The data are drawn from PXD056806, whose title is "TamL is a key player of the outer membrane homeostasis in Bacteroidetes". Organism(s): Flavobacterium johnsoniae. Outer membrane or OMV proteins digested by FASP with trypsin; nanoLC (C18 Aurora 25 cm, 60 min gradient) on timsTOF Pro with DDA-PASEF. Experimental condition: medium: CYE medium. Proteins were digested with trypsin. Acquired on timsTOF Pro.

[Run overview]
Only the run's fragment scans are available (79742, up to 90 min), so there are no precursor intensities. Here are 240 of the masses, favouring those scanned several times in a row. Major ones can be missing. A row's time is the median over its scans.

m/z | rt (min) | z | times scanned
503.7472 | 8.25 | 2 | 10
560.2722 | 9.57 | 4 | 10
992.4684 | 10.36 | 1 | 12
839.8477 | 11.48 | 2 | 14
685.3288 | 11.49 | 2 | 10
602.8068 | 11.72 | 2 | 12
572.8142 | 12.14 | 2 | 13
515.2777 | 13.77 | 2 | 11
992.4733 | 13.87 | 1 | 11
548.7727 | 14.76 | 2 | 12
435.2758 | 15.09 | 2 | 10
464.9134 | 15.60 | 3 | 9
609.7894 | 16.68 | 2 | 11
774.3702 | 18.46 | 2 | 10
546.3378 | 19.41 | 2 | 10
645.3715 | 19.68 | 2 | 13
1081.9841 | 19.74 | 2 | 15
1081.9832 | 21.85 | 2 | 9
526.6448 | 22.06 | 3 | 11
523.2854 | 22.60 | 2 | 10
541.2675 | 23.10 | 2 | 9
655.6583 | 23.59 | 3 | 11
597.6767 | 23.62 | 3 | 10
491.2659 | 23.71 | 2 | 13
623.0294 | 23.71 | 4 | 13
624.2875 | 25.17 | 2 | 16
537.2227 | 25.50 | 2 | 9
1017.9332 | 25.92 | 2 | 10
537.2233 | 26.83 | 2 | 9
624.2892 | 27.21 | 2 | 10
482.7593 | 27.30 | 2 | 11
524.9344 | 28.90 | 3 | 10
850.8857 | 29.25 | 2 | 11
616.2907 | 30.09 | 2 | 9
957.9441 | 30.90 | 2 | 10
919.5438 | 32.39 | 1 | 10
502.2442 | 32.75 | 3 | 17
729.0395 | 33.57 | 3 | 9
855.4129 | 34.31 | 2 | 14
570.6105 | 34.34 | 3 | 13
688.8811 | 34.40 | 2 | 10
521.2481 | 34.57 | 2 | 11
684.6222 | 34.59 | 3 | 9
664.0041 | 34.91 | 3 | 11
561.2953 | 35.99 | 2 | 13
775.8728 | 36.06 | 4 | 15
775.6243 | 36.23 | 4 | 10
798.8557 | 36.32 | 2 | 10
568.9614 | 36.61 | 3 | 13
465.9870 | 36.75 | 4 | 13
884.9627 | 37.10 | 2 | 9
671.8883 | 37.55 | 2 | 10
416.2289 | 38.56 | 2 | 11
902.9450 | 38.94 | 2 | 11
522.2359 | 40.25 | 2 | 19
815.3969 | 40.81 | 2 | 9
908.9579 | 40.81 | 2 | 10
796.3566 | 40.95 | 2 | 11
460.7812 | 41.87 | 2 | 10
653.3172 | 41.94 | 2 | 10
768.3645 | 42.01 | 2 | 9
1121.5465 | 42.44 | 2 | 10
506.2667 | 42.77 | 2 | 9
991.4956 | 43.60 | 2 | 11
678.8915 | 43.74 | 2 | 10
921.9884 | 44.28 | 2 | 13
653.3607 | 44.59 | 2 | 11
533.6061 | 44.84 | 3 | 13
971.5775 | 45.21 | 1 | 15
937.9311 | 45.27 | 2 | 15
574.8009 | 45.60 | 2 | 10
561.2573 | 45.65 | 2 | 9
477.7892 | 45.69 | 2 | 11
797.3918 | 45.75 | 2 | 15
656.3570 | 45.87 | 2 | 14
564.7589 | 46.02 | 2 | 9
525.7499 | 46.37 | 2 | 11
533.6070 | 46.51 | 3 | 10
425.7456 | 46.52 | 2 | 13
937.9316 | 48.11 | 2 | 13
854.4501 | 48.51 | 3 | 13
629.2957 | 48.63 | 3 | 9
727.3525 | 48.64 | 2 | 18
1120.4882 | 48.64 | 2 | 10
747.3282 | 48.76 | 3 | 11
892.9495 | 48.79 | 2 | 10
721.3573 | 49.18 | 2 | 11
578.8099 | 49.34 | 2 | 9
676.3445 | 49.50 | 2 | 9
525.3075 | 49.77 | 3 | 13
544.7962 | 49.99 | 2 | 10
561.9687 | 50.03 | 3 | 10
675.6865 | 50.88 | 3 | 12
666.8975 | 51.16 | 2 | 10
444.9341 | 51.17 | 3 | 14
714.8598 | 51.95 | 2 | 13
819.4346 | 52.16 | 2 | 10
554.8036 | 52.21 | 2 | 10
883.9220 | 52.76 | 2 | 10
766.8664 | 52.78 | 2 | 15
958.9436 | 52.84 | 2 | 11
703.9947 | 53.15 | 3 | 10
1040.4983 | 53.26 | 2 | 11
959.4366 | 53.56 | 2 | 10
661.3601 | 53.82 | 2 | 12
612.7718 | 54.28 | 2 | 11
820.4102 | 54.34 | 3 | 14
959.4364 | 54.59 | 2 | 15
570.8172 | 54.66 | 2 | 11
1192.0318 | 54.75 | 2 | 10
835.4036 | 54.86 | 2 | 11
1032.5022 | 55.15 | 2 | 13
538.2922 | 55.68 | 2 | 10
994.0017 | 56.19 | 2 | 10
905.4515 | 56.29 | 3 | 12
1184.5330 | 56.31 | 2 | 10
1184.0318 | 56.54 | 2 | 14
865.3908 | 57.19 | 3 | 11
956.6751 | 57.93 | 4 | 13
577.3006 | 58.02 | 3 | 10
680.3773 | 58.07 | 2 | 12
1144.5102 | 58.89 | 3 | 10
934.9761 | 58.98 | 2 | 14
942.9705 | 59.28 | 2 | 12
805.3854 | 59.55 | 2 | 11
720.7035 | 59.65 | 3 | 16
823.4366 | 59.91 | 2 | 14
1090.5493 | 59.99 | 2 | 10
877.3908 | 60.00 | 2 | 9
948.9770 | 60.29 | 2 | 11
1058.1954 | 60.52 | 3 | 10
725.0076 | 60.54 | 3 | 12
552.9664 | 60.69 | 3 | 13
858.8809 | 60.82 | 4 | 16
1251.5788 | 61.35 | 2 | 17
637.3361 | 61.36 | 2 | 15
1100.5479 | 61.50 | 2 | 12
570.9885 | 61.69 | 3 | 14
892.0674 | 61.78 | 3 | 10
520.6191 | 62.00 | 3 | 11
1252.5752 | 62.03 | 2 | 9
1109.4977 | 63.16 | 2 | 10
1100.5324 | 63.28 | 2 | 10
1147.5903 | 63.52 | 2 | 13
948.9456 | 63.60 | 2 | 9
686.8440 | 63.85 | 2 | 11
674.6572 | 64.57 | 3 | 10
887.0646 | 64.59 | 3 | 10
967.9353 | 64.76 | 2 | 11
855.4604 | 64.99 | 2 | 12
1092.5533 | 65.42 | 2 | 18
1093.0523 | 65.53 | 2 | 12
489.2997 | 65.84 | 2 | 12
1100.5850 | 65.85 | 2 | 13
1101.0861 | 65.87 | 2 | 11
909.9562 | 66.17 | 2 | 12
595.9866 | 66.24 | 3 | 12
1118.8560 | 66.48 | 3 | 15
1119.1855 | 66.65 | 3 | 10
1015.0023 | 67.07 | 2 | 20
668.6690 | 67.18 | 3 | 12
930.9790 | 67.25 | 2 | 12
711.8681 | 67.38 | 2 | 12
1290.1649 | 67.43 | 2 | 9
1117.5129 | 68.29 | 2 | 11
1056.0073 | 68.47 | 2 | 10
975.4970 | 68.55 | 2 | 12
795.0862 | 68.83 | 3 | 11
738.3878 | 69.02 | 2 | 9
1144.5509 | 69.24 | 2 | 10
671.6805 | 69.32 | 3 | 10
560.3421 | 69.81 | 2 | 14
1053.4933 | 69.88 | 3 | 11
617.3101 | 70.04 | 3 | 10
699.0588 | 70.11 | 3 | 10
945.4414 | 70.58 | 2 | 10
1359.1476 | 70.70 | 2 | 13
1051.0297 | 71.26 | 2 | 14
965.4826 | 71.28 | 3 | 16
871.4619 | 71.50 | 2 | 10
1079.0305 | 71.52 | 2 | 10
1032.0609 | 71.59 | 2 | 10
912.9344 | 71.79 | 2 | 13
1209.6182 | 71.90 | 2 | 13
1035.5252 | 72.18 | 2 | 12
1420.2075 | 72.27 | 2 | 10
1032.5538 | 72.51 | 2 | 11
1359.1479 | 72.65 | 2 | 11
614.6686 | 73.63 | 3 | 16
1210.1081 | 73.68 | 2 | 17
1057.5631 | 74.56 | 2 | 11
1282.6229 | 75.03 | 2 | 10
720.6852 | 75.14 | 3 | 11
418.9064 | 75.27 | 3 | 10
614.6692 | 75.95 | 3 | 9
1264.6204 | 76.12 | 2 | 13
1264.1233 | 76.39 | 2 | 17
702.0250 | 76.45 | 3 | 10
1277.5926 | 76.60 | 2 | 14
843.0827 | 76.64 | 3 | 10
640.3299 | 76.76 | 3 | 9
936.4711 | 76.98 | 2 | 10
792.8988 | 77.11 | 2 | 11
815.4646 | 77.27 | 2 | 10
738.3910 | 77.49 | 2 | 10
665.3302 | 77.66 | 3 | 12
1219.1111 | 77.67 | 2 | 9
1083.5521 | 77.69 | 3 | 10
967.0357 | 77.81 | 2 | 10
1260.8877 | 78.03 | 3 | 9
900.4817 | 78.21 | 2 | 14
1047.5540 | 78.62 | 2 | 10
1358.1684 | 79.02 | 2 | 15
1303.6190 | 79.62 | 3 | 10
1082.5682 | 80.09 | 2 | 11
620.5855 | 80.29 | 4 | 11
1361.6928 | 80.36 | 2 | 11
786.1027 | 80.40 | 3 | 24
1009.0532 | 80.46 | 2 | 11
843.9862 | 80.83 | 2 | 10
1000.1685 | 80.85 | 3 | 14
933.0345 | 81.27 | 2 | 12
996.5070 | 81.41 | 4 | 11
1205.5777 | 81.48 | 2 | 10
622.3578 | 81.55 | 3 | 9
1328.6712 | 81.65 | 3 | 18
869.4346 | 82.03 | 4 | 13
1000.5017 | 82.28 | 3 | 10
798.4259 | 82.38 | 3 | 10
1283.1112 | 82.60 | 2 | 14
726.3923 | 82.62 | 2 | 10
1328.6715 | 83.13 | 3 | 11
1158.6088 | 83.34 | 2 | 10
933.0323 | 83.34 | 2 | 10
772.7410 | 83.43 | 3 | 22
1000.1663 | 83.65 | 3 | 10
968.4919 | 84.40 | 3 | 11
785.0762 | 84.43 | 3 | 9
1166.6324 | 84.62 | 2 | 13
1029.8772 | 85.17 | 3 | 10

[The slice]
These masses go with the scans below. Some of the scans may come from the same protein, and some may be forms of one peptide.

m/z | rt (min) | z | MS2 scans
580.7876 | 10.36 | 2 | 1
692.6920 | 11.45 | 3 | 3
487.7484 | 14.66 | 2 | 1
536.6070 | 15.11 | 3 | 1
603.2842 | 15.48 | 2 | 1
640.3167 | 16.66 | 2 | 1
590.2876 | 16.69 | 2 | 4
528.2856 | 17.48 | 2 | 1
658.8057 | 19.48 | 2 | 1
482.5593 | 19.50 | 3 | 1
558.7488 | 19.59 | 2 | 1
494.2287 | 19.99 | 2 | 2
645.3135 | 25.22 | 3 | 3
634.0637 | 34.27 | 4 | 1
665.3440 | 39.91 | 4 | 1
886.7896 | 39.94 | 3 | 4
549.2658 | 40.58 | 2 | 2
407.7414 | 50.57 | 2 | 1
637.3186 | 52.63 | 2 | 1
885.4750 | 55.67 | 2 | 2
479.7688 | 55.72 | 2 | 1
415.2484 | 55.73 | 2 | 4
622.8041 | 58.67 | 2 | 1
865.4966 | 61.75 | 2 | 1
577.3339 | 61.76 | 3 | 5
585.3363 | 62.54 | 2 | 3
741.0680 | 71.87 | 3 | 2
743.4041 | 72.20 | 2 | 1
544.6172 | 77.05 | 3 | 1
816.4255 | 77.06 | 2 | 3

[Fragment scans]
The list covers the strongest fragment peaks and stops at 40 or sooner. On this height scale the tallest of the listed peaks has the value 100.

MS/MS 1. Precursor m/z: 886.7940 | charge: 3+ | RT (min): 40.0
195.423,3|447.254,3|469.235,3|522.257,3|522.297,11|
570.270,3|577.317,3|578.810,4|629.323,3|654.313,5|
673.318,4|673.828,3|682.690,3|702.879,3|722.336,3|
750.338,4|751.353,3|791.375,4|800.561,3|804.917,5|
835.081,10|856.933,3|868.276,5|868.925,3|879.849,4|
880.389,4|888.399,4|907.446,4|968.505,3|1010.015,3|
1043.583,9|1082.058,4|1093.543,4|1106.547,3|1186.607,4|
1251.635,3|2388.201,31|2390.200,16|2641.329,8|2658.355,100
Best match: GVNPENLEAKGFGSSQPVASNKTAAGK
How sure: 60%
Next best: n/a
Protein: OmpA/MotB domain protein (Fjoh_0697, A5FM39), if the peptide is right
Interpreted peaks: {"447.254": "y(5)", "522.297": "y(11)^2+", "577.317": "y(12)-H2O^2+", "1043.583": "y(11)", "1106.547": "b(22)^2+", "1251.635": "y(25)^2+", "2388.201": "y(24)", "2658.355": "precursor"}

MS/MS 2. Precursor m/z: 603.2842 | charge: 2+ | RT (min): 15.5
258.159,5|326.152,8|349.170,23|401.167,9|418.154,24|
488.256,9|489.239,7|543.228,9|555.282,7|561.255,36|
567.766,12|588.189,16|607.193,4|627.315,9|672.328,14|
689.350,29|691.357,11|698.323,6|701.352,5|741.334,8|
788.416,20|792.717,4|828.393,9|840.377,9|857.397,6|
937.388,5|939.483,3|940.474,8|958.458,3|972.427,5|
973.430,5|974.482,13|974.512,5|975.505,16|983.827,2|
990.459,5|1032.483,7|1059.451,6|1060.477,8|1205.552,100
Best match: AC(+57.02)WVKPDDSK
How sure: 99%
Next best: n/a
Protein: Peptide chain release factor 3 (prfC, A0A1M6S857)
Interpreted peaks: {"349.170": "y(3)", "418.154": "b(3)", "561.255": "y(5)", "567.766": "y(9)^2+", "627.315": "b(5)-H2O", "672.328": "y(6)-NH3", "689.350": "y(6)", "788.416": "y(7)", "840.377": "b(7)-NH3", "857.397": "b(7)", "972.427": "b(8)", "973.430": "b(8) 13C", "974.482": "y(8)", "1059.451": "b(9)"}

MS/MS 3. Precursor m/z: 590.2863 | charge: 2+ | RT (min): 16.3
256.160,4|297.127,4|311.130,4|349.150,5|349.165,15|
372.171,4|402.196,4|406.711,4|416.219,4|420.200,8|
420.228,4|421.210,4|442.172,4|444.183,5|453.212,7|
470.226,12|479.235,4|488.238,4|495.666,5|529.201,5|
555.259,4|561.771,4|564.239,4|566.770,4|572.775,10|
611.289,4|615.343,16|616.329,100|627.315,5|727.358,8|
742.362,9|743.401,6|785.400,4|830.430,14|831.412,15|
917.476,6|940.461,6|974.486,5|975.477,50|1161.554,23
Best match: GFGSSQPVASN(+0.98)K
How sure: 80%
Next best: n/a
Protein: OmpA/MotB domain protein (Fjoh_0697, A5FM39), if the peptide is right
Interpreted peaks: {"349.150": "b(4)", "349.165": "y(3)", "402.196": "y(4)-H2O", "416.219": "y(8)^2+", "470.226": "int PVASN(+0.98)", "479.235": "y(10)-H2O^2+", "488.238": "y(10)^2+", "561.771": "y(11)^2+", "564.239": "b(6)", "616.329": "y(6)", "727.358": "y(7)-NH3", "742.362": "b(8)-H2O", "831.412": "b(9)", "975.477": "y(10)"}

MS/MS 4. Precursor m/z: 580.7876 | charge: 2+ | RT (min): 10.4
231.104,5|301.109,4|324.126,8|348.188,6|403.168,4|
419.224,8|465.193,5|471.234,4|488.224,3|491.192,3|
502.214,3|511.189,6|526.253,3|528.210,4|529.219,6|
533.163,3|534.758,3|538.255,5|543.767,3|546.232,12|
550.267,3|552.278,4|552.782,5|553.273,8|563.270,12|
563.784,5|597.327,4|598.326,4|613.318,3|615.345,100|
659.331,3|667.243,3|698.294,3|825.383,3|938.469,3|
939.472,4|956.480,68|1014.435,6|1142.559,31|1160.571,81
Best match: GFGS(-18.01)SQPVASNK
How sure: 20%
Next best: GFGSS(-18.01)QPVASNK (confidence 20%)
Positional isomers that this scan does not fully resolve.
Protein: OmpA/MotB domain protein (Fjoh_0697, A5FM39), if the peptide is right
Interpreted peaks (first sequence): {"348.188": "y(3)", "419.224": "y(4)", "543.767": "y(11)-NH3^2+", "546.232": "b(6)", "552.278": "y(11)^2+", "552.782": "y(11)^2+ 13C", "615.345": "y(6)", "938.469": "y(10)-H2O", "956.480": "y(10)", "1160.571": "precursor"}

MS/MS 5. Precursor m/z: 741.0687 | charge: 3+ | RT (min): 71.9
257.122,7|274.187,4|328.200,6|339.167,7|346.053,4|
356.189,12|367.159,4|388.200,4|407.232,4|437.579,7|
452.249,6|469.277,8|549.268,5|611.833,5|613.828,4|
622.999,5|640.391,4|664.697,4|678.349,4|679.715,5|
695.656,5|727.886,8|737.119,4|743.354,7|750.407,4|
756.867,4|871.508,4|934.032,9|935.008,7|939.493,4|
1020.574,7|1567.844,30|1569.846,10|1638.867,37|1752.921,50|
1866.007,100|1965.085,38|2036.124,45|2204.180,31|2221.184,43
Best match: ANAVLNALVERGVNPENLEAK
How sure: 90%
Next best: n/a
Protein: OmpA/MotB domain protein (Fjoh_0697, A5FM39)
Interpreted peaks: {"257.122": "b(3)", "328.200": "a(4)", "339.167": "b(4)-NH3", "356.189": "b(4)", "452.249": "b(5)-NH3", "469.277": "b(5)", "613.828": "y(11)^2+", "678.349": "y(12)^2+", "727.886": "y(13)^2+", "750.407": "b(8)-NH3", "1567.844": "y(14)", "1638.867": "y(15)", "1752.921": "y(16)", "1866.007": "y(17)", "1965.085": "y(18)", "2036.124": "y(19)", "2221.184": "precursor"}

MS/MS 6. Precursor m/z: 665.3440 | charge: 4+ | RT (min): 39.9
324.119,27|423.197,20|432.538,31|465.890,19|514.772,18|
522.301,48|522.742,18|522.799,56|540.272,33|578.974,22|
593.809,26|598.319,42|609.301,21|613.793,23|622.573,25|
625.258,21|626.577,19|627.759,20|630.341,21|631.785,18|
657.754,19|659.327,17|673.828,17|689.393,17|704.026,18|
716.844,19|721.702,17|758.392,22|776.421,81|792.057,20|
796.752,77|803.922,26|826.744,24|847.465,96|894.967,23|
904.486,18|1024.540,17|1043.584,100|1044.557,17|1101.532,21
Best match: GVNPENLEAKGFGSSQPVASNKTAAGK
How sure: 90%
Next best: n/a
Protein: OmpA/MotB domain protein (Fjoh_0697, A5FM39)
Interpreted peaks: {"522.301": "y(11)^2+", "522.799": "y(11)^2+ 13C", "578.974": "y(18)^3+", "689.393": "y(7)", "776.421": "y(8)", "796.752": "y(24)^3+", "803.922": "y(17)^2+", "847.465": "y(9)", "894.967": "y(19)-NH3^2+", "1024.540": "y(21)^2+", "1043.584": "y(11)"}

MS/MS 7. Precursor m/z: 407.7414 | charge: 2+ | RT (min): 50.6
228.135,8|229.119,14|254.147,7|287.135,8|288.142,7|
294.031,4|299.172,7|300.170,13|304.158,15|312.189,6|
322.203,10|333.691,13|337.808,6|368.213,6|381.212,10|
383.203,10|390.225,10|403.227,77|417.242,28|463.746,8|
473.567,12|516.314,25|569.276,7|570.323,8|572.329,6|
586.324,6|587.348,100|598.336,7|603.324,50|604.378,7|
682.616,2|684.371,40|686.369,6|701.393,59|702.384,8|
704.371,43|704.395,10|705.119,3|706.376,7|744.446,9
Best match: LNALVER
How sure: 99%
Next best: n/a
Protein: OmpA/MotB domain protein (Fjoh_0697, A5FM39)
Interpreted peaks: {"228.135": "b(2)", "229.119": "int VE", "287.135": "y(2)-NH3", "299.172": "b(3)", "304.158": "y(2)", "403.227": "y(3)", "516.314": "y(4)", "570.323": "y(5)-NH3", "587.348": "y(5)", "684.371": "y(6)-NH3", "701.393": "y(6)"}

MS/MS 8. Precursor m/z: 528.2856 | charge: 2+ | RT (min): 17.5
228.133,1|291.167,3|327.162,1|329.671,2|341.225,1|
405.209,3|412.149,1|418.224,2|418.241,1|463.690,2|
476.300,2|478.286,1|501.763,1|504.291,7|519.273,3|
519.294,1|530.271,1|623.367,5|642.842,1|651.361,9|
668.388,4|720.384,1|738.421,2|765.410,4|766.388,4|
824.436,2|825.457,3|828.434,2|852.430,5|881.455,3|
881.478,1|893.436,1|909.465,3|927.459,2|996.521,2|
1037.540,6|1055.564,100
Best match: RAIYFNSGK
How sure: 99%
Next best: n/a
Protein: OmpA/MotB domain protein (Fjoh_0697, A5FM39)
Interpreted peaks: {"291.167": "y(3)", "341.225": "b(3)", "405.209": "y(4)", "476.300": "a(4)", "504.291": "b(4)", "519.273": "precursor-H2O^2+", "623.367": "a(5)", "651.361": "b(5)", "765.410": "b(6)", "824.436": "a(7)", "828.434": "y(7)", "852.430": "b(7)", "881.455": "y(8)-H2O", "909.465": "b(8)", "1055.564": "precursor"}

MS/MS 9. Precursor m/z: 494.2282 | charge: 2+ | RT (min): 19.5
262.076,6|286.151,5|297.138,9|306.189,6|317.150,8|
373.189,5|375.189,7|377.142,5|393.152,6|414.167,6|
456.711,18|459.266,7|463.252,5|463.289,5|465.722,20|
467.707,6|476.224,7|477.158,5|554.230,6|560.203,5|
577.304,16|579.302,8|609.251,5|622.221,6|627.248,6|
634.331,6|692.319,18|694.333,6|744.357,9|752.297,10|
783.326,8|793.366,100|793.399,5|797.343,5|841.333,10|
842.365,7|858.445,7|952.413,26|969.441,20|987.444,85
Best match: GHTDNTGSAK
How sure: 99%
Next best: n/a
Protein: OmpA/MotB domain protein (Fjoh_0697, A5FM39)
Interpreted peaks: {"377.142": "b(8)-NH3^2+", "393.152": "b(4)-H2O", "456.711": "y(9)-H2O^2+", "463.252": "y(5)", "465.722": "y(9)^2+", "577.304": "y(6)", "692.319": "y(7)", "752.297": "b(8)-H2O", "793.366": "y(8)", "841.333": "b(9)", "987.444": "precursor"}

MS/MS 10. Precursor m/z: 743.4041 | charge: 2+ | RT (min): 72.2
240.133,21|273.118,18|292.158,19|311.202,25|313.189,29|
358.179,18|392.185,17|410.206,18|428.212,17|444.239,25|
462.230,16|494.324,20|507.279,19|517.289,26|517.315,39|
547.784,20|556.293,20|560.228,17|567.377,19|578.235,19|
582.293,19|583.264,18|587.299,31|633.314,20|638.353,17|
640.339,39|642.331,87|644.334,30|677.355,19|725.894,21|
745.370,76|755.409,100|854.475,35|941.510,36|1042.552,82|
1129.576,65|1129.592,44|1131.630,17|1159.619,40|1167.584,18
Best match: GISVSTSVLAFNYK
How sure: 90%
Next best: n/a
Protein: Peptide chain release factor 3 (prfC, A0A1M6S857)
Interpreted peaks: {"240.133": "b(3)-H2O", "444.239": "b(5)", "556.293": "y(10)-H2O^2+", "642.331": "y(5)", "755.409": "y(6)", "854.475": "y(7)", "941.510": "y(8)", "1042.552": "y(9)", "1129.592": "y(10)", "1159.619": "b(12)-NH3"}

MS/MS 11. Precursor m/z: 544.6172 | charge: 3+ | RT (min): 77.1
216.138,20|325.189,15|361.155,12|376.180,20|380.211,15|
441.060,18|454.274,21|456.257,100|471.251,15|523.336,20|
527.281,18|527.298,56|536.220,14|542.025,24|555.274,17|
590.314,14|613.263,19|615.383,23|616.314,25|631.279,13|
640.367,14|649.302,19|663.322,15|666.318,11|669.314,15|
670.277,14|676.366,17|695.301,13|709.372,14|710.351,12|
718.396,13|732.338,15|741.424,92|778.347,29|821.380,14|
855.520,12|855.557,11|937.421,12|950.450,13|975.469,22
Best match: ELLDC(+57.02)FITIAPSPR
How sure: 99%
Next best: n/a
Protein: Peptide chain release factor 3 (prfC, A0A1M6S857)
Interpreted peaks: {"456.257": "y(4)", "471.251": "b(4)", "527.298": "y(5)", "536.220": "int LDC(+57.02)F", "613.263": "b(5)-H2O", "631.279": "b(5)", "640.367": "y(6)", "741.424": "y(7)", "778.347": "b(6)"}

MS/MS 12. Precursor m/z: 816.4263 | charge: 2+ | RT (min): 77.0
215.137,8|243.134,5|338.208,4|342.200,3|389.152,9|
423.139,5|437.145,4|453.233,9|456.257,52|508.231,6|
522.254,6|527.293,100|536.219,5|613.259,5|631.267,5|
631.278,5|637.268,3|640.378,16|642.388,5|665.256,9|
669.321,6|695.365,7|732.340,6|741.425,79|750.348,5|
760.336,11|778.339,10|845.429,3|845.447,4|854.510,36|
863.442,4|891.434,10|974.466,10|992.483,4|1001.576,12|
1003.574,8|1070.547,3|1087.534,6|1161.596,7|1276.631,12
The same neutral mass as scan 11, at another charge and at about the same time. The peaks in common include scan 11's b(5), b(6), y(4), y(5), y(6) and y(7).
Best match: ELLDC(+57.02)FITIAPSPR
How sure: 99%
Next best: n/a
Protein: Peptide chain release factor 3 (prfC, A0A1M6S857)
Interpreted peaks: {"215.137": "a(2)", "243.134": "b(2)", "338.208": "b(3)-H2O", "342.200": "int LLD", "453.233": "b(4)-H2O", "456.257": "y(4)", "527.293": "y(5)", "536.219": "int LDC(+57.02)F", "613.259": "b(5)-H2O", "631.278": "b(5)", "640.378": "y(6)", "695.365": "y(12)^2+", "741.425": "y(7)", "750.348": "a(6)", "760.336": "b(6)-H2O", "778.339": "b(6)", "854.510": "y(8)", "891.434": "b(7)", "974.466": "b(8)-H2O", "992.483": "b(8)", "1001.576": "y(9)", "1087.534": "b(9)-H2O", "1161.596": "y(10)", "1276.631": "y(11)"}

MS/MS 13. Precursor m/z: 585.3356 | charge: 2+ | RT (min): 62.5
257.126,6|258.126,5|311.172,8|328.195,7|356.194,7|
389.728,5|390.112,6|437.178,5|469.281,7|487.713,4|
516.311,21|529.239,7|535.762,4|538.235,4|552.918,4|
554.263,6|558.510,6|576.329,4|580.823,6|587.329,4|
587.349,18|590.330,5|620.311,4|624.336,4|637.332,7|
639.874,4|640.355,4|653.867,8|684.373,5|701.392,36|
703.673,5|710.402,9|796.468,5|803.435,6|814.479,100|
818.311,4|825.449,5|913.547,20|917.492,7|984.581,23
Against scan 7, this peptide measures about 355.19 Da heavier. Recurring here: that scan's y(4), y(5) and y(6).
Best match: ANAVLNALVER
How sure: 99%
Next best: n/a
Protein: OmpA/MotB domain protein (Fjoh_0697, A5FM39)
Interpreted peaks: {"257.126": "b(3)", "328.195": "a(4)", "356.194": "b(4)", "469.281": "b(5)", "516.311": "y(4)", "576.329": "precursor-H2O^2+", "587.349": "y(5)", "637.332": "b(7)-NH3", "684.373": "y(6)-NH3", "701.392": "y(6)", "796.468": "y(7)-H2O", "814.479": "y(7)", "913.547": "y(8)", "984.581": "y(9)"}

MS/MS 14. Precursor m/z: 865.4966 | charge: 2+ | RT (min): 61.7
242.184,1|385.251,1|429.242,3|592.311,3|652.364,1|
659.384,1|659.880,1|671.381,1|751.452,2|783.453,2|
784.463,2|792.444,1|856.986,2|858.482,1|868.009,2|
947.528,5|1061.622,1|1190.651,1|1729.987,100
Best match: LDAIKEILKNYPNAK
How sure: 90%
Next best: n/a
Protein: OmpA/MotB domain protein (Fjoh_0697, A5FM39)
Interpreted peaks: {"429.242": "y(4)", "592.311": "y(5)", "652.364": "b(6)-H2O", "659.384": "y(11)^2+", "659.880": "y(11)^2+ 13C", "751.452": "y(13)^2+", "783.453": "b(7)", "792.444": "b(14)^2+", "856.986": "precursor-NH3^2+", "947.528": "y(8)", "1729.987": "precursor"}

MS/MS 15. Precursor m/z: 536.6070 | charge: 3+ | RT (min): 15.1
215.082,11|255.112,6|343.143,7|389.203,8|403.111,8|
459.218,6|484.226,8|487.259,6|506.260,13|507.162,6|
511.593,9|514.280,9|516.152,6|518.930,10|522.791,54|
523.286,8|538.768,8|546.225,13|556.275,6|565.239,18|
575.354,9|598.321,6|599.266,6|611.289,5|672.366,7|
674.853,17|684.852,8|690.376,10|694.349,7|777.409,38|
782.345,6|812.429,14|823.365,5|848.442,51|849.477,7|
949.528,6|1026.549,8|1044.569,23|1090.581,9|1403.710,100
Best match: GFGSSQPVASN(+0.98)KTAAGK
How sure: 90%
Next best: n/a
Protein: OmpA/MotB domain protein (Fjoh_0697, A5FM39)
Interpreted peaks: {"389.203": "y(8)^2+", "514.280": "y(11)-NH3^2+", "522.791": "y(11)^2+", "546.225": "b(6)-H2O", "575.354": "y(6)", "598.321": "int PVASN(+0.98)K", "672.366": "y(7)-H2O", "690.376": "y(7)", "777.409": "y(8)", "848.442": "y(9)", "1026.549": "y(11)-H2O", "1044.569": "y(11)", "1403.710": "y(15)"}

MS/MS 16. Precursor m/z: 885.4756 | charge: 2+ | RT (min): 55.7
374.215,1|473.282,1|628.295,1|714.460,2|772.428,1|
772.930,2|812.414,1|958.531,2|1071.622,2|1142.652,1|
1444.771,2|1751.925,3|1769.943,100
Best match: PEVSSQALEDLKVQAR
How sure: 90%
Next best: n/a
Protein: OmpA/MotB domain protein (Fjoh_0697, A5FM39)
Interpreted peaks: {"374.215": "y(3)", "473.282": "y(4)", "628.295": "b(6)", "714.460": "y(6)", "772.428": "y(14)^2+", "812.414": "b(8)", "958.531": "y(8)", "1071.622": "y(9)", "1142.652": "y(10)", "1444.771": "y(13)", "1769.943": "precursor"}

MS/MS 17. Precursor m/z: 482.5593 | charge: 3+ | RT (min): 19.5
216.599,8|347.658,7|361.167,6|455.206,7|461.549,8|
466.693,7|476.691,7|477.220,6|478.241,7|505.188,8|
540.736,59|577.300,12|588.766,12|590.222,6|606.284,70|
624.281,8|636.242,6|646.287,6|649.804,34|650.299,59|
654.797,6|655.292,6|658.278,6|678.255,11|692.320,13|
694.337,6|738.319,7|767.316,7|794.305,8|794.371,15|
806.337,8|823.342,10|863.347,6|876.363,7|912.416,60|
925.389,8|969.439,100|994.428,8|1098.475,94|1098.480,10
Best match: FSIEGHT(-18.01)DNTGSAK
How sure: 75%
Next best: FSIE(-18.01)GHTDNTGSAK (confidence 10%)
Positional isomers that this scan does not fully resolve.
Protein: OmpA/MotB domain protein (Fjoh_0697, A5FM39)
Interpreted peaks (first sequence): {"540.736": "y(11)-H2O^2+", "606.284": "y(12)^2+", "649.804": "y(13)^2+", "692.320": "y(7)", "912.416": "y(9)", "969.439": "y(10)", "1098.480": "y(11)"}

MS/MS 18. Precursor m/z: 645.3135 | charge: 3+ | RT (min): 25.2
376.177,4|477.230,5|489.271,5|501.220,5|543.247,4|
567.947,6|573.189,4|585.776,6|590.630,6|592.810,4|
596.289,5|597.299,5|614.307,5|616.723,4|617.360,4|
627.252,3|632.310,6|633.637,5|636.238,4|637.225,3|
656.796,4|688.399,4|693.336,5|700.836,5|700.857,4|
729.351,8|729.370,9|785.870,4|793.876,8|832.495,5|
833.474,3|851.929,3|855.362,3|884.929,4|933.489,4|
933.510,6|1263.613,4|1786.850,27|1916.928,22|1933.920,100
Best match: FSIEGHTDNTGSAKINDK
How sure: 99%
Next best: n/a
Protein: OmpA/MotB domain protein (Fjoh_0697, A5FM39)
Interpreted peaks: {"376.177": "y(3)", "477.230": "b(4)", "489.271": "y(4)", "501.220": "b(9)^2+", "596.289": "y(17)^3+", "617.360": "y(5)", "632.310": "y(12)^2+", "688.399": "y(6)", "700.836": "y(13)^2+", "729.351": "y(14)^2+", "793.876": "y(15)^2+", "884.929": "y(17)-H2O^2+", "933.510": "y(9)", "1263.613": "y(12)", "1786.850": "y(17)", "1933.920": "precursor"}

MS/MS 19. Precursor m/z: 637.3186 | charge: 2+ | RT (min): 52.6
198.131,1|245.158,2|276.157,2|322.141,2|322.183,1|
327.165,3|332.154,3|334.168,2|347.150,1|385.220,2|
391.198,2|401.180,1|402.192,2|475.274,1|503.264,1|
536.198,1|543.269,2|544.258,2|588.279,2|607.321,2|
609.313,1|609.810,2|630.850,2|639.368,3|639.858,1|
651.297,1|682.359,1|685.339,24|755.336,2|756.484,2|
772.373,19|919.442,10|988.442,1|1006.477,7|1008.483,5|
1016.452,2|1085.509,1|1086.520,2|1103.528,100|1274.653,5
Best match: GIPSFSPEHFR
How sure: 99%
Next best: n/a
Protein: Peptide chain release factor 3 (prfC, A0A1M6S857)
Interpreted peaks: {"322.141": "int SFS", "322.183": "y(2)", "334.168": "y(5)-H2O^2+", "543.269": "y(9)-H2O^2+", "588.279": "y(4)", "685.339": "y(5)", "755.336": "y(6)-NH3", "772.373": "y(6)", "919.442": "y(7)", "1006.477": "y(8)", "1085.509": "y(9)-H2O", "1086.520": "y(9)-NH3", "1103.528": "y(9)"}

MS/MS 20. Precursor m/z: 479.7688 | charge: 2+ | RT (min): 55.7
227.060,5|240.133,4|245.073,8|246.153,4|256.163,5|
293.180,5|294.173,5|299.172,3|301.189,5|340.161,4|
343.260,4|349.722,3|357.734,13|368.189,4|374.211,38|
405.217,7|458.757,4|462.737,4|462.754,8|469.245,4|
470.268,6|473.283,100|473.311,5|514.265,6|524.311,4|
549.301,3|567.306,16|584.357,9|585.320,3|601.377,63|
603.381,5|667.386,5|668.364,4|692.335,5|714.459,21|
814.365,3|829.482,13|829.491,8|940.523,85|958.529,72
Compared with scan 16, this peptide measures about 811.41 Da lighter. The peaks in common include that scan's y(3), y(4) and y(6).
Best match: EDLKVQAR
How sure: 99%
Next best: n/a
Protein: OmpA/MotB domain protein (Fjoh_0697, A5FM39)
Interpreted peaks: {"227.060": "b(2)-H2O", "245.073": "b(2)", "246.153": "y(2)", "299.172": "int VQA", "301.189": "y(5)^2+", "357.734": "y(6)^2+", "374.211": "y(3)", "473.283": "y(4)", "567.306": "b(5)-H2O", "584.357": "y(5)-NH3", "585.320": "b(5)", "601.377": "y(5)", "714.459": "y(6)", "829.491": "y(7)", "958.529": "precursor"}

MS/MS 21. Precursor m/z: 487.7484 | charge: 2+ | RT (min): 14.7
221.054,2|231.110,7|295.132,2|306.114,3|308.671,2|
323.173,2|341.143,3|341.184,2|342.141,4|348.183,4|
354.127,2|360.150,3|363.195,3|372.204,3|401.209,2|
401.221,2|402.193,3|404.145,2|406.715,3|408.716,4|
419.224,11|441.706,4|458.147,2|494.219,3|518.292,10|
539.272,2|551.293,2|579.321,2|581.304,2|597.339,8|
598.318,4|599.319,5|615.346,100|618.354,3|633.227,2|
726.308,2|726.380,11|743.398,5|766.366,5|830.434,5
Best match: GSSQPVASNK
How sure: 99%
Next best: n/a
Protein: OmpA/MotB domain protein (Fjoh_0697, A5FM39)
Interpreted peaks: {"342.141": "b(4)-H2O", "348.183": "y(3)", "360.150": "b(4)", "363.195": "y(7)-H2O^2+", "372.204": "y(7)^2+", "401.209": "y(4)-H2O", "402.193": "y(4)-NH3", "406.715": "y(8)-H2O^2+", "419.224": "y(4)", "518.292": "y(5)", "597.339": "y(6)-H2O", "598.318": "y(6)-NH3", "615.346": "y(6)", "726.380": "y(7)-NH3", "743.398": "y(7)", "830.434": "y(8)"}

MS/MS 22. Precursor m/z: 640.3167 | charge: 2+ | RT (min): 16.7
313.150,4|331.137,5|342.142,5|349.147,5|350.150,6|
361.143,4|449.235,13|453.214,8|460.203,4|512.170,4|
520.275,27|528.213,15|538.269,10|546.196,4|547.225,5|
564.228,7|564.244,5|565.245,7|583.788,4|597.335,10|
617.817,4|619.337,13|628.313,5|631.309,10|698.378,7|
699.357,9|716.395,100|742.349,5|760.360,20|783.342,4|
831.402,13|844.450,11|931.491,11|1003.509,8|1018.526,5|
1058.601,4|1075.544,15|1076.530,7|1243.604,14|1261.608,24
Compared with scan 15, the neutral mass is about 328.18 Da lighter. Moved by the same mass: scan 15's y(8) to 449.235 (y(4) here), y(11) to 716.395 (y(7) here), y(15) to 1075.544 (y(11) here).
Best match: GFGSSQPVASNKT
How sure: 99%
Next best: n/a
Protein: OmpA/MotB domain protein (Fjoh_0697, A5FM39)
Interpreted peaks: {"313.150": "int SQP", "331.137": "b(4)-H2O", "349.147": "b(4)", "449.235": "y(4)", "520.275": "y(5)", "538.269": "y(11)^2+", "547.225": "b(6)-NH3", "564.244": "b(6)", "597.335": "int PVASNK", "619.337": "y(6)", "631.309": "precursor-H2O^2+", "698.378": "y(7)-H2O", "699.357": "y(7)-NH3", "716.395": "y(7)", "742.349": "b(8)-H2O", "760.360": "b(8)", "831.402": "b(9)", "844.450": "y(8)", "931.491": "y(9)", "1018.526": "y(10)", "1075.544": "y(11)"}

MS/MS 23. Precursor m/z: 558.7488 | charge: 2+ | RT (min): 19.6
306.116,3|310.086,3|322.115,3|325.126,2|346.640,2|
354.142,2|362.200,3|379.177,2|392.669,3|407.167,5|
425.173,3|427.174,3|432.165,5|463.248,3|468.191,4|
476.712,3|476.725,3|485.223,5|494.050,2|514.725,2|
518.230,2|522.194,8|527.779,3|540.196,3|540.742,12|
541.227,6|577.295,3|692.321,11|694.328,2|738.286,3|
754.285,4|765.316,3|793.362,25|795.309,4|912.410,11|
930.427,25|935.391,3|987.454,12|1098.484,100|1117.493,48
Against scan 9, this peptide measures about 129.04 Da heavier. Shared peaks include that scan's y(5), y(6), y(7) and y(8).
Best match: EGHTDNTGSAK
How sure: 99%
Next best: n/a
Protein: OmpA/MotB domain protein (Fjoh_0697, A5FM39)
Interpreted peaks: {"306.116": "b(3)-H2O", "362.200": "y(4)", "407.167": "b(4)-H2O", "425.173": "b(4)", "463.248": "y(5)", "485.223": "y(10)-H2O^2+", "522.194": "b(5)-H2O", "540.196": "b(5)", "577.295": "y(6)", "692.321": "y(7)", "793.362": "y(8)", "912.410": "y(9)-H2O", "930.427": "y(9)", "987.454": "y(10)"}

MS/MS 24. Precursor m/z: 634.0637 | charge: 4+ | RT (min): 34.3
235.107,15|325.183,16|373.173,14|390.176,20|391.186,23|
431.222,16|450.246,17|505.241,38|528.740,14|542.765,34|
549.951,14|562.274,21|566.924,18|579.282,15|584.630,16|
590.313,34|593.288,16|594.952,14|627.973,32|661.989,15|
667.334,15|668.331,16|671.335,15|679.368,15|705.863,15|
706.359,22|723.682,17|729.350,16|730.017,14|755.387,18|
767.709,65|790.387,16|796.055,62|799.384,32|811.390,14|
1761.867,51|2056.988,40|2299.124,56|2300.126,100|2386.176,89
Best match: FSIEGHTDNTGSAKINDKLSQDR
How sure: 90%
Next best: n/a
Protein: OmpA/MotB domain protein (Fjoh_0697, A5FM39)
Interpreted peaks: {"235.107": "b(2)", "431.222": "y(7)^2+", "505.241": "y(4)", "667.334": "y(18)^3+", "729.350": "y(20)^3+", "796.055": "y(22)^3+", "1761.867": "y(16)", "2056.988": "y(19)", "2299.124": "y(21)", "2300.126": "y(21) 13C", "2386.176": "y(22)"}

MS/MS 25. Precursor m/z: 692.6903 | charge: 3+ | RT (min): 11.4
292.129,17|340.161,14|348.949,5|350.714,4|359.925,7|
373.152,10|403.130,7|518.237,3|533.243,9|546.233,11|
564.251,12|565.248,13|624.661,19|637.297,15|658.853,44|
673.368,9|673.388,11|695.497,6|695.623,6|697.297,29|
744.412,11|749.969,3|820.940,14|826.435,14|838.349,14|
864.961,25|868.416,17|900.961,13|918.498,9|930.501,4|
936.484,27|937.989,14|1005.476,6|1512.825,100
Compared with scan 22, the neutral mass is about 796.43 Da heavier. Shared peaks include scan 22's b(6). Moved by the same mass, divided by the ion's charge: that scan's y(7) to 1512.825 (y(15) here), y(11)^2+ to 936.484 (y(19)^2+ here).
Best match: GFGSSQPVASNKTAAGKAQNR
How sure: 90%
Next best: n/a
Protein: OmpA/MotB domain protein (Fjoh_0697, A5FM39)
Interpreted peaks: {"292.129": "int FGS", "546.233": "b(6)-H2O", "564.251": "b(6)", "624.661": "y(19)^3+", "658.853": "y(13)^2+", "673.368": "y(6)", "744.412": "y(7)", "820.940": "y(16)^2+", "936.484": "y(19)^2+", "1512.825": "y(15)"}

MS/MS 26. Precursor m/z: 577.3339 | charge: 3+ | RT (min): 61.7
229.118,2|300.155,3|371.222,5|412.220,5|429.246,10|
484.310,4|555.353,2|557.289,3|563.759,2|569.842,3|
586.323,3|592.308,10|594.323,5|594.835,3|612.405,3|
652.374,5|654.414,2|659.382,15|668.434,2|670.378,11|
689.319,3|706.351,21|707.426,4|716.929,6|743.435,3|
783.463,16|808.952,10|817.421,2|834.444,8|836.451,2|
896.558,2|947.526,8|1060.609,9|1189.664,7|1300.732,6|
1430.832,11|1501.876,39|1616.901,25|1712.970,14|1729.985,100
The same neutral mass as scan 14, at another charge and at about the same time. Shared peaks include that scan's b(7), y(4), y(5), y(8) and y(11)^2+.
Best match: LDAIKEILKNYPNAK
How sure: 99%
Next best: n/a
Protein: OmpA/MotB domain protein (Fjoh_0697, A5FM39)
Interpreted peaks: {"229.118": "b(2)", "300.155": "b(3)", "412.220": "y(4)-NH3", "429.246": "y(4)", "484.310": "int IKEI", "569.842": "b(10)^2+", "586.323": "y(10)-H2O^2+", "592.308": "y(5)", "652.374": "b(6)-H2O", "659.382": "y(11)^2+", "670.378": "b(6)", "689.319": "y(6)-NH3", "706.351": "y(6)", "783.463": "b(7)", "808.952": "y(14)^2+", "817.421": "y(7)-NH3", "834.444": "y(7)", "896.558": "b(8)", "947.526": "y(8)", "1060.609": "y(9)", "1189.664": "y(10)", "1300.732": "y(11)-NH3", "1430.832": "y(12)", "1501.876": "y(13)", "1616.901": "y(14)", "1729.985": "precursor"}

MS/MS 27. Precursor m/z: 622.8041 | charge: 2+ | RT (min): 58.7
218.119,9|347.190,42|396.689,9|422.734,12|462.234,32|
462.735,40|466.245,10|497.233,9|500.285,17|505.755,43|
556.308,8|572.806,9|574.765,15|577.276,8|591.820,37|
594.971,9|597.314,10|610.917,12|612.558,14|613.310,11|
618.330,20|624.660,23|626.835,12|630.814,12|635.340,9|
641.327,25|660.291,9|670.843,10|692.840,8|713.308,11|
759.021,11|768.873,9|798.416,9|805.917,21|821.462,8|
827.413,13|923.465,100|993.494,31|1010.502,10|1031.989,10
Best match: FSSPNAFFAEK
How sure: 90%
Next best: n/a
Protein: Peptide chain release factor 3 (prfC, A0A1M6S857)
Interpreted peaks: {"347.190": "y(3)", "462.234": "y(8)^2+", "497.233": "y(9)-NH3^2+", "505.755": "y(9)^2+", "577.276": "int PNAFF", "641.327": "y(5)", "923.465": "y(8)", "1010.502": "y(9)"}

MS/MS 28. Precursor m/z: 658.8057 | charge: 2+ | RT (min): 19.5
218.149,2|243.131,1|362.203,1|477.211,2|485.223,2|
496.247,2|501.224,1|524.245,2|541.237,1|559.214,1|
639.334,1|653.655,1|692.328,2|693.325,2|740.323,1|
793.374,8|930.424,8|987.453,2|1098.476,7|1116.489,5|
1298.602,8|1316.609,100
Compared with scan 23, this peptide measures about 200.11 Da heavier. The peaks in common include scan 23's y(4), y(7), y(8), y(9) and y(10). Shifted by that mass: that scan's b(5) to 740.323 (b(7) here).
Best match: SIEGHTDNTGSAK
How sure: 99%
Next best: n/a
Protein: OmpA/MotB domain protein (Fjoh_0697, A5FM39)
Interpreted peaks: {"218.149": "y(2)", "362.203": "y(4)", "485.223": "y(10)-H2O^2+", "496.247": "a(5)", "524.245": "b(5)", "541.237": "b(11)-H2O^2+", "692.328": "y(7)", "740.323": "b(7)", "793.374": "y(8)", "930.424": "y(9)", "987.453": "y(10)", "1098.476": "y(11)-H2O", "1116.489": "y(11)", "1316.609": "precursor"}

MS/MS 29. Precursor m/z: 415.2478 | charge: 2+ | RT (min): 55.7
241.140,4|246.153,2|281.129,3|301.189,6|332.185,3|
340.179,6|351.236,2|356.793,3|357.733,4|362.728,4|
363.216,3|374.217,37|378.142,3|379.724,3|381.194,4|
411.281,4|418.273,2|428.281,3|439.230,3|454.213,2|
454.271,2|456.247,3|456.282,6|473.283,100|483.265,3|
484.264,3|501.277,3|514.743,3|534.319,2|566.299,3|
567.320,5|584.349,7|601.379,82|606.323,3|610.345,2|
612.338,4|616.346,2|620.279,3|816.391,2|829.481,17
Relative to scan 20, the neutral mass is about 129.04 Da lighter. The peaks in common include that scan's y(2), y(3), y(4), y(5), y(5)^2+ and y(6)^2+. Shifted by that mass: that scan's b(5) to 456.282 (b(4) here).
Best match: DLKVQAR
How sure: 98%
Next best: n/a
Protein: OmpA/MotB domain protein (Fjoh_0697, A5FM39)
Interpreted peaks: {"246.153": "y(2)", "301.189": "y(5)^2+", "357.733": "y(6)^2+", "374.217": "y(3)", "456.282": "b(4)", "473.283": "y(4)", "567.320": "b(5)-NH3", "584.349": "b(5)", "601.379": "y(5)"}

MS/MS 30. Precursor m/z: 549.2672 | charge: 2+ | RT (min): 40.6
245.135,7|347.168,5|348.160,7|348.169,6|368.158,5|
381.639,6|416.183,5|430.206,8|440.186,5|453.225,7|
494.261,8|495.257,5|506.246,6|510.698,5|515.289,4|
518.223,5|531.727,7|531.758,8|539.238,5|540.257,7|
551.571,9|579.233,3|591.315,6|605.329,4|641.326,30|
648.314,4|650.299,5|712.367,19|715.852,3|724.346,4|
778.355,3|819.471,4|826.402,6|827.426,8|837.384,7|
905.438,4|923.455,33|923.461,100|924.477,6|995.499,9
Best match: SSPNAFFAEK
How sure: 99%
Next best: n/a
Protein: Peptide chain release factor 3 (prfC, A0A1M6S857)
Interpreted peaks: {"348.169": "y(6)-NH3^2+", "368.158": "b(4)-H2O", "430.206": "int PNAF", "453.225": "y(8)-H2O^2+", "494.261": "y(4)", "540.257": "precursor-H2O^2+", "641.326": "y(5)", "648.314": "int PNAFFA", "712.367": "y(6)", "826.402": "y(7)", "923.461": "y(8)"}

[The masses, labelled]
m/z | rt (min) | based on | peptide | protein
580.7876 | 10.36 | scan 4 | GFGS(-18.01)SQPVASNK (only a guess) | OmpA/MotB domain protein (A5FM39), if the peptide is right
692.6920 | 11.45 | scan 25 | GFGSSQPVASNKTAAGKAQNR | OmpA/MotB domain protein (A5FM39)
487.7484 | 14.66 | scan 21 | GSSQPVASNK | OmpA/MotB domain protein (A5FM39)
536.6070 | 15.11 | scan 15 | GFGSSQPVASN(+0.98)KTAAGK | OmpA/MotB domain protein (A5FM39)
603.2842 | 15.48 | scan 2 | AC(+57.02)WVKPDDSK | prfC
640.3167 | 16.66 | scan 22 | GFGSSQPVASNKT | OmpA/MotB domain protein (A5FM39)
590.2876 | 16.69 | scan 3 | GFGSSQPVASN(+0.98)K (uncertain) | OmpA/MotB domain protein (A5FM39), if the peptide is right
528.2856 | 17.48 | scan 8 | RAIYFNSGK | OmpA/MotB domain protein (A5FM39)
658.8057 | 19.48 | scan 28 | SIEGHTDNTGSAK | OmpA/MotB domain protein (A5FM39)
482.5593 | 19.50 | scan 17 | FSIEGHT(-18.01)DNTGSAK (site uncertain) | OmpA/MotB domain protein (A5FM39)
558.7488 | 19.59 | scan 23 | EGHTDNTGSAK | OmpA/MotB domain protein (A5FM39)
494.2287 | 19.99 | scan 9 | GHTDNTGSAK | OmpA/MotB domain protein (A5FM39)
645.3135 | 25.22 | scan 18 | FSIEGHTDNTGSAKINDK | OmpA/MotB domain protein (A5FM39)
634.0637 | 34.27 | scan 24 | FSIEGHTDNTGSAKINDKLSQDR | OmpA/MotB domain protein (A5FM39)
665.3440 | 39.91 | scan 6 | GVNPENLEAKGFGSSQPVASNKTAAGK | OmpA/MotB domain protein (A5FM39)
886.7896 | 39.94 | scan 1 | GVNPENLEAKGFGSSQPVASNKTAAGK (uncertain) | OmpA/MotB domain protein (A5FM39), if the peptide is right
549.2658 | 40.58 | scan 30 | SSPNAFFAEK | prfC
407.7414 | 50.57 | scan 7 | LNALVER | OmpA/MotB domain protein (A5FM39)
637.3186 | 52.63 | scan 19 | GIPSFSPEHFR | prfC
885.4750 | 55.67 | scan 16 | PEVSSQALEDLKVQAR | OmpA/MotB domain protein (A5FM39)
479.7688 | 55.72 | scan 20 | EDLKVQAR | OmpA/MotB domain protein (A5FM39)
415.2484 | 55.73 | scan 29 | DLKVQAR | OmpA/MotB domain protein (A5FM39)
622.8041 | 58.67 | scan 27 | FSSPNAFFAEK | prfC
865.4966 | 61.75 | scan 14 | LDAIKEILKNYPNAK | OmpA/MotB domain protein (A5FM39)
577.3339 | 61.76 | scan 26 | LDAIKEILKNYPNAK | OmpA/MotB domain protein (A5FM39)
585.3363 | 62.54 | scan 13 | ANAVLNALVER | OmpA/MotB domain protein (A5FM39)
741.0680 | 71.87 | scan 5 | ANAVLNALVERGVNPENLEAK | OmpA/MotB domain protein (A5FM39)
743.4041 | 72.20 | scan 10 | GISVSTSVLAFNYK | prfC
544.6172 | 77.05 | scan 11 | ELLDC(+57.02)FITIAPSPR | prfC
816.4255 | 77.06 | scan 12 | ELLDC(+57.02)FITIAPSPR | prfC

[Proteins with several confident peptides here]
- Scans 2, 10, 11, 12, 19, 27 and 30: 6 peptides of Peptide chain release factor 3 (prfC, A0A1M6S857). These scans cover residues 64-77, 265-278, 340-350, 387-397 and 469-478 of its 530 residues.
- Scans 5, 6, 7, 8, 9, 13, 14, 15, 16, 17, 18, 20, 21, 22, 23, 24, 25, 26, 28 and 29: 19 peptides of OmpA/MotB domain protein (Fjoh_0697, A5FM39). These scans cover residues 356-379 and 393-472 of its 487 residues. Scans 1, 3 and 4 may belong here too.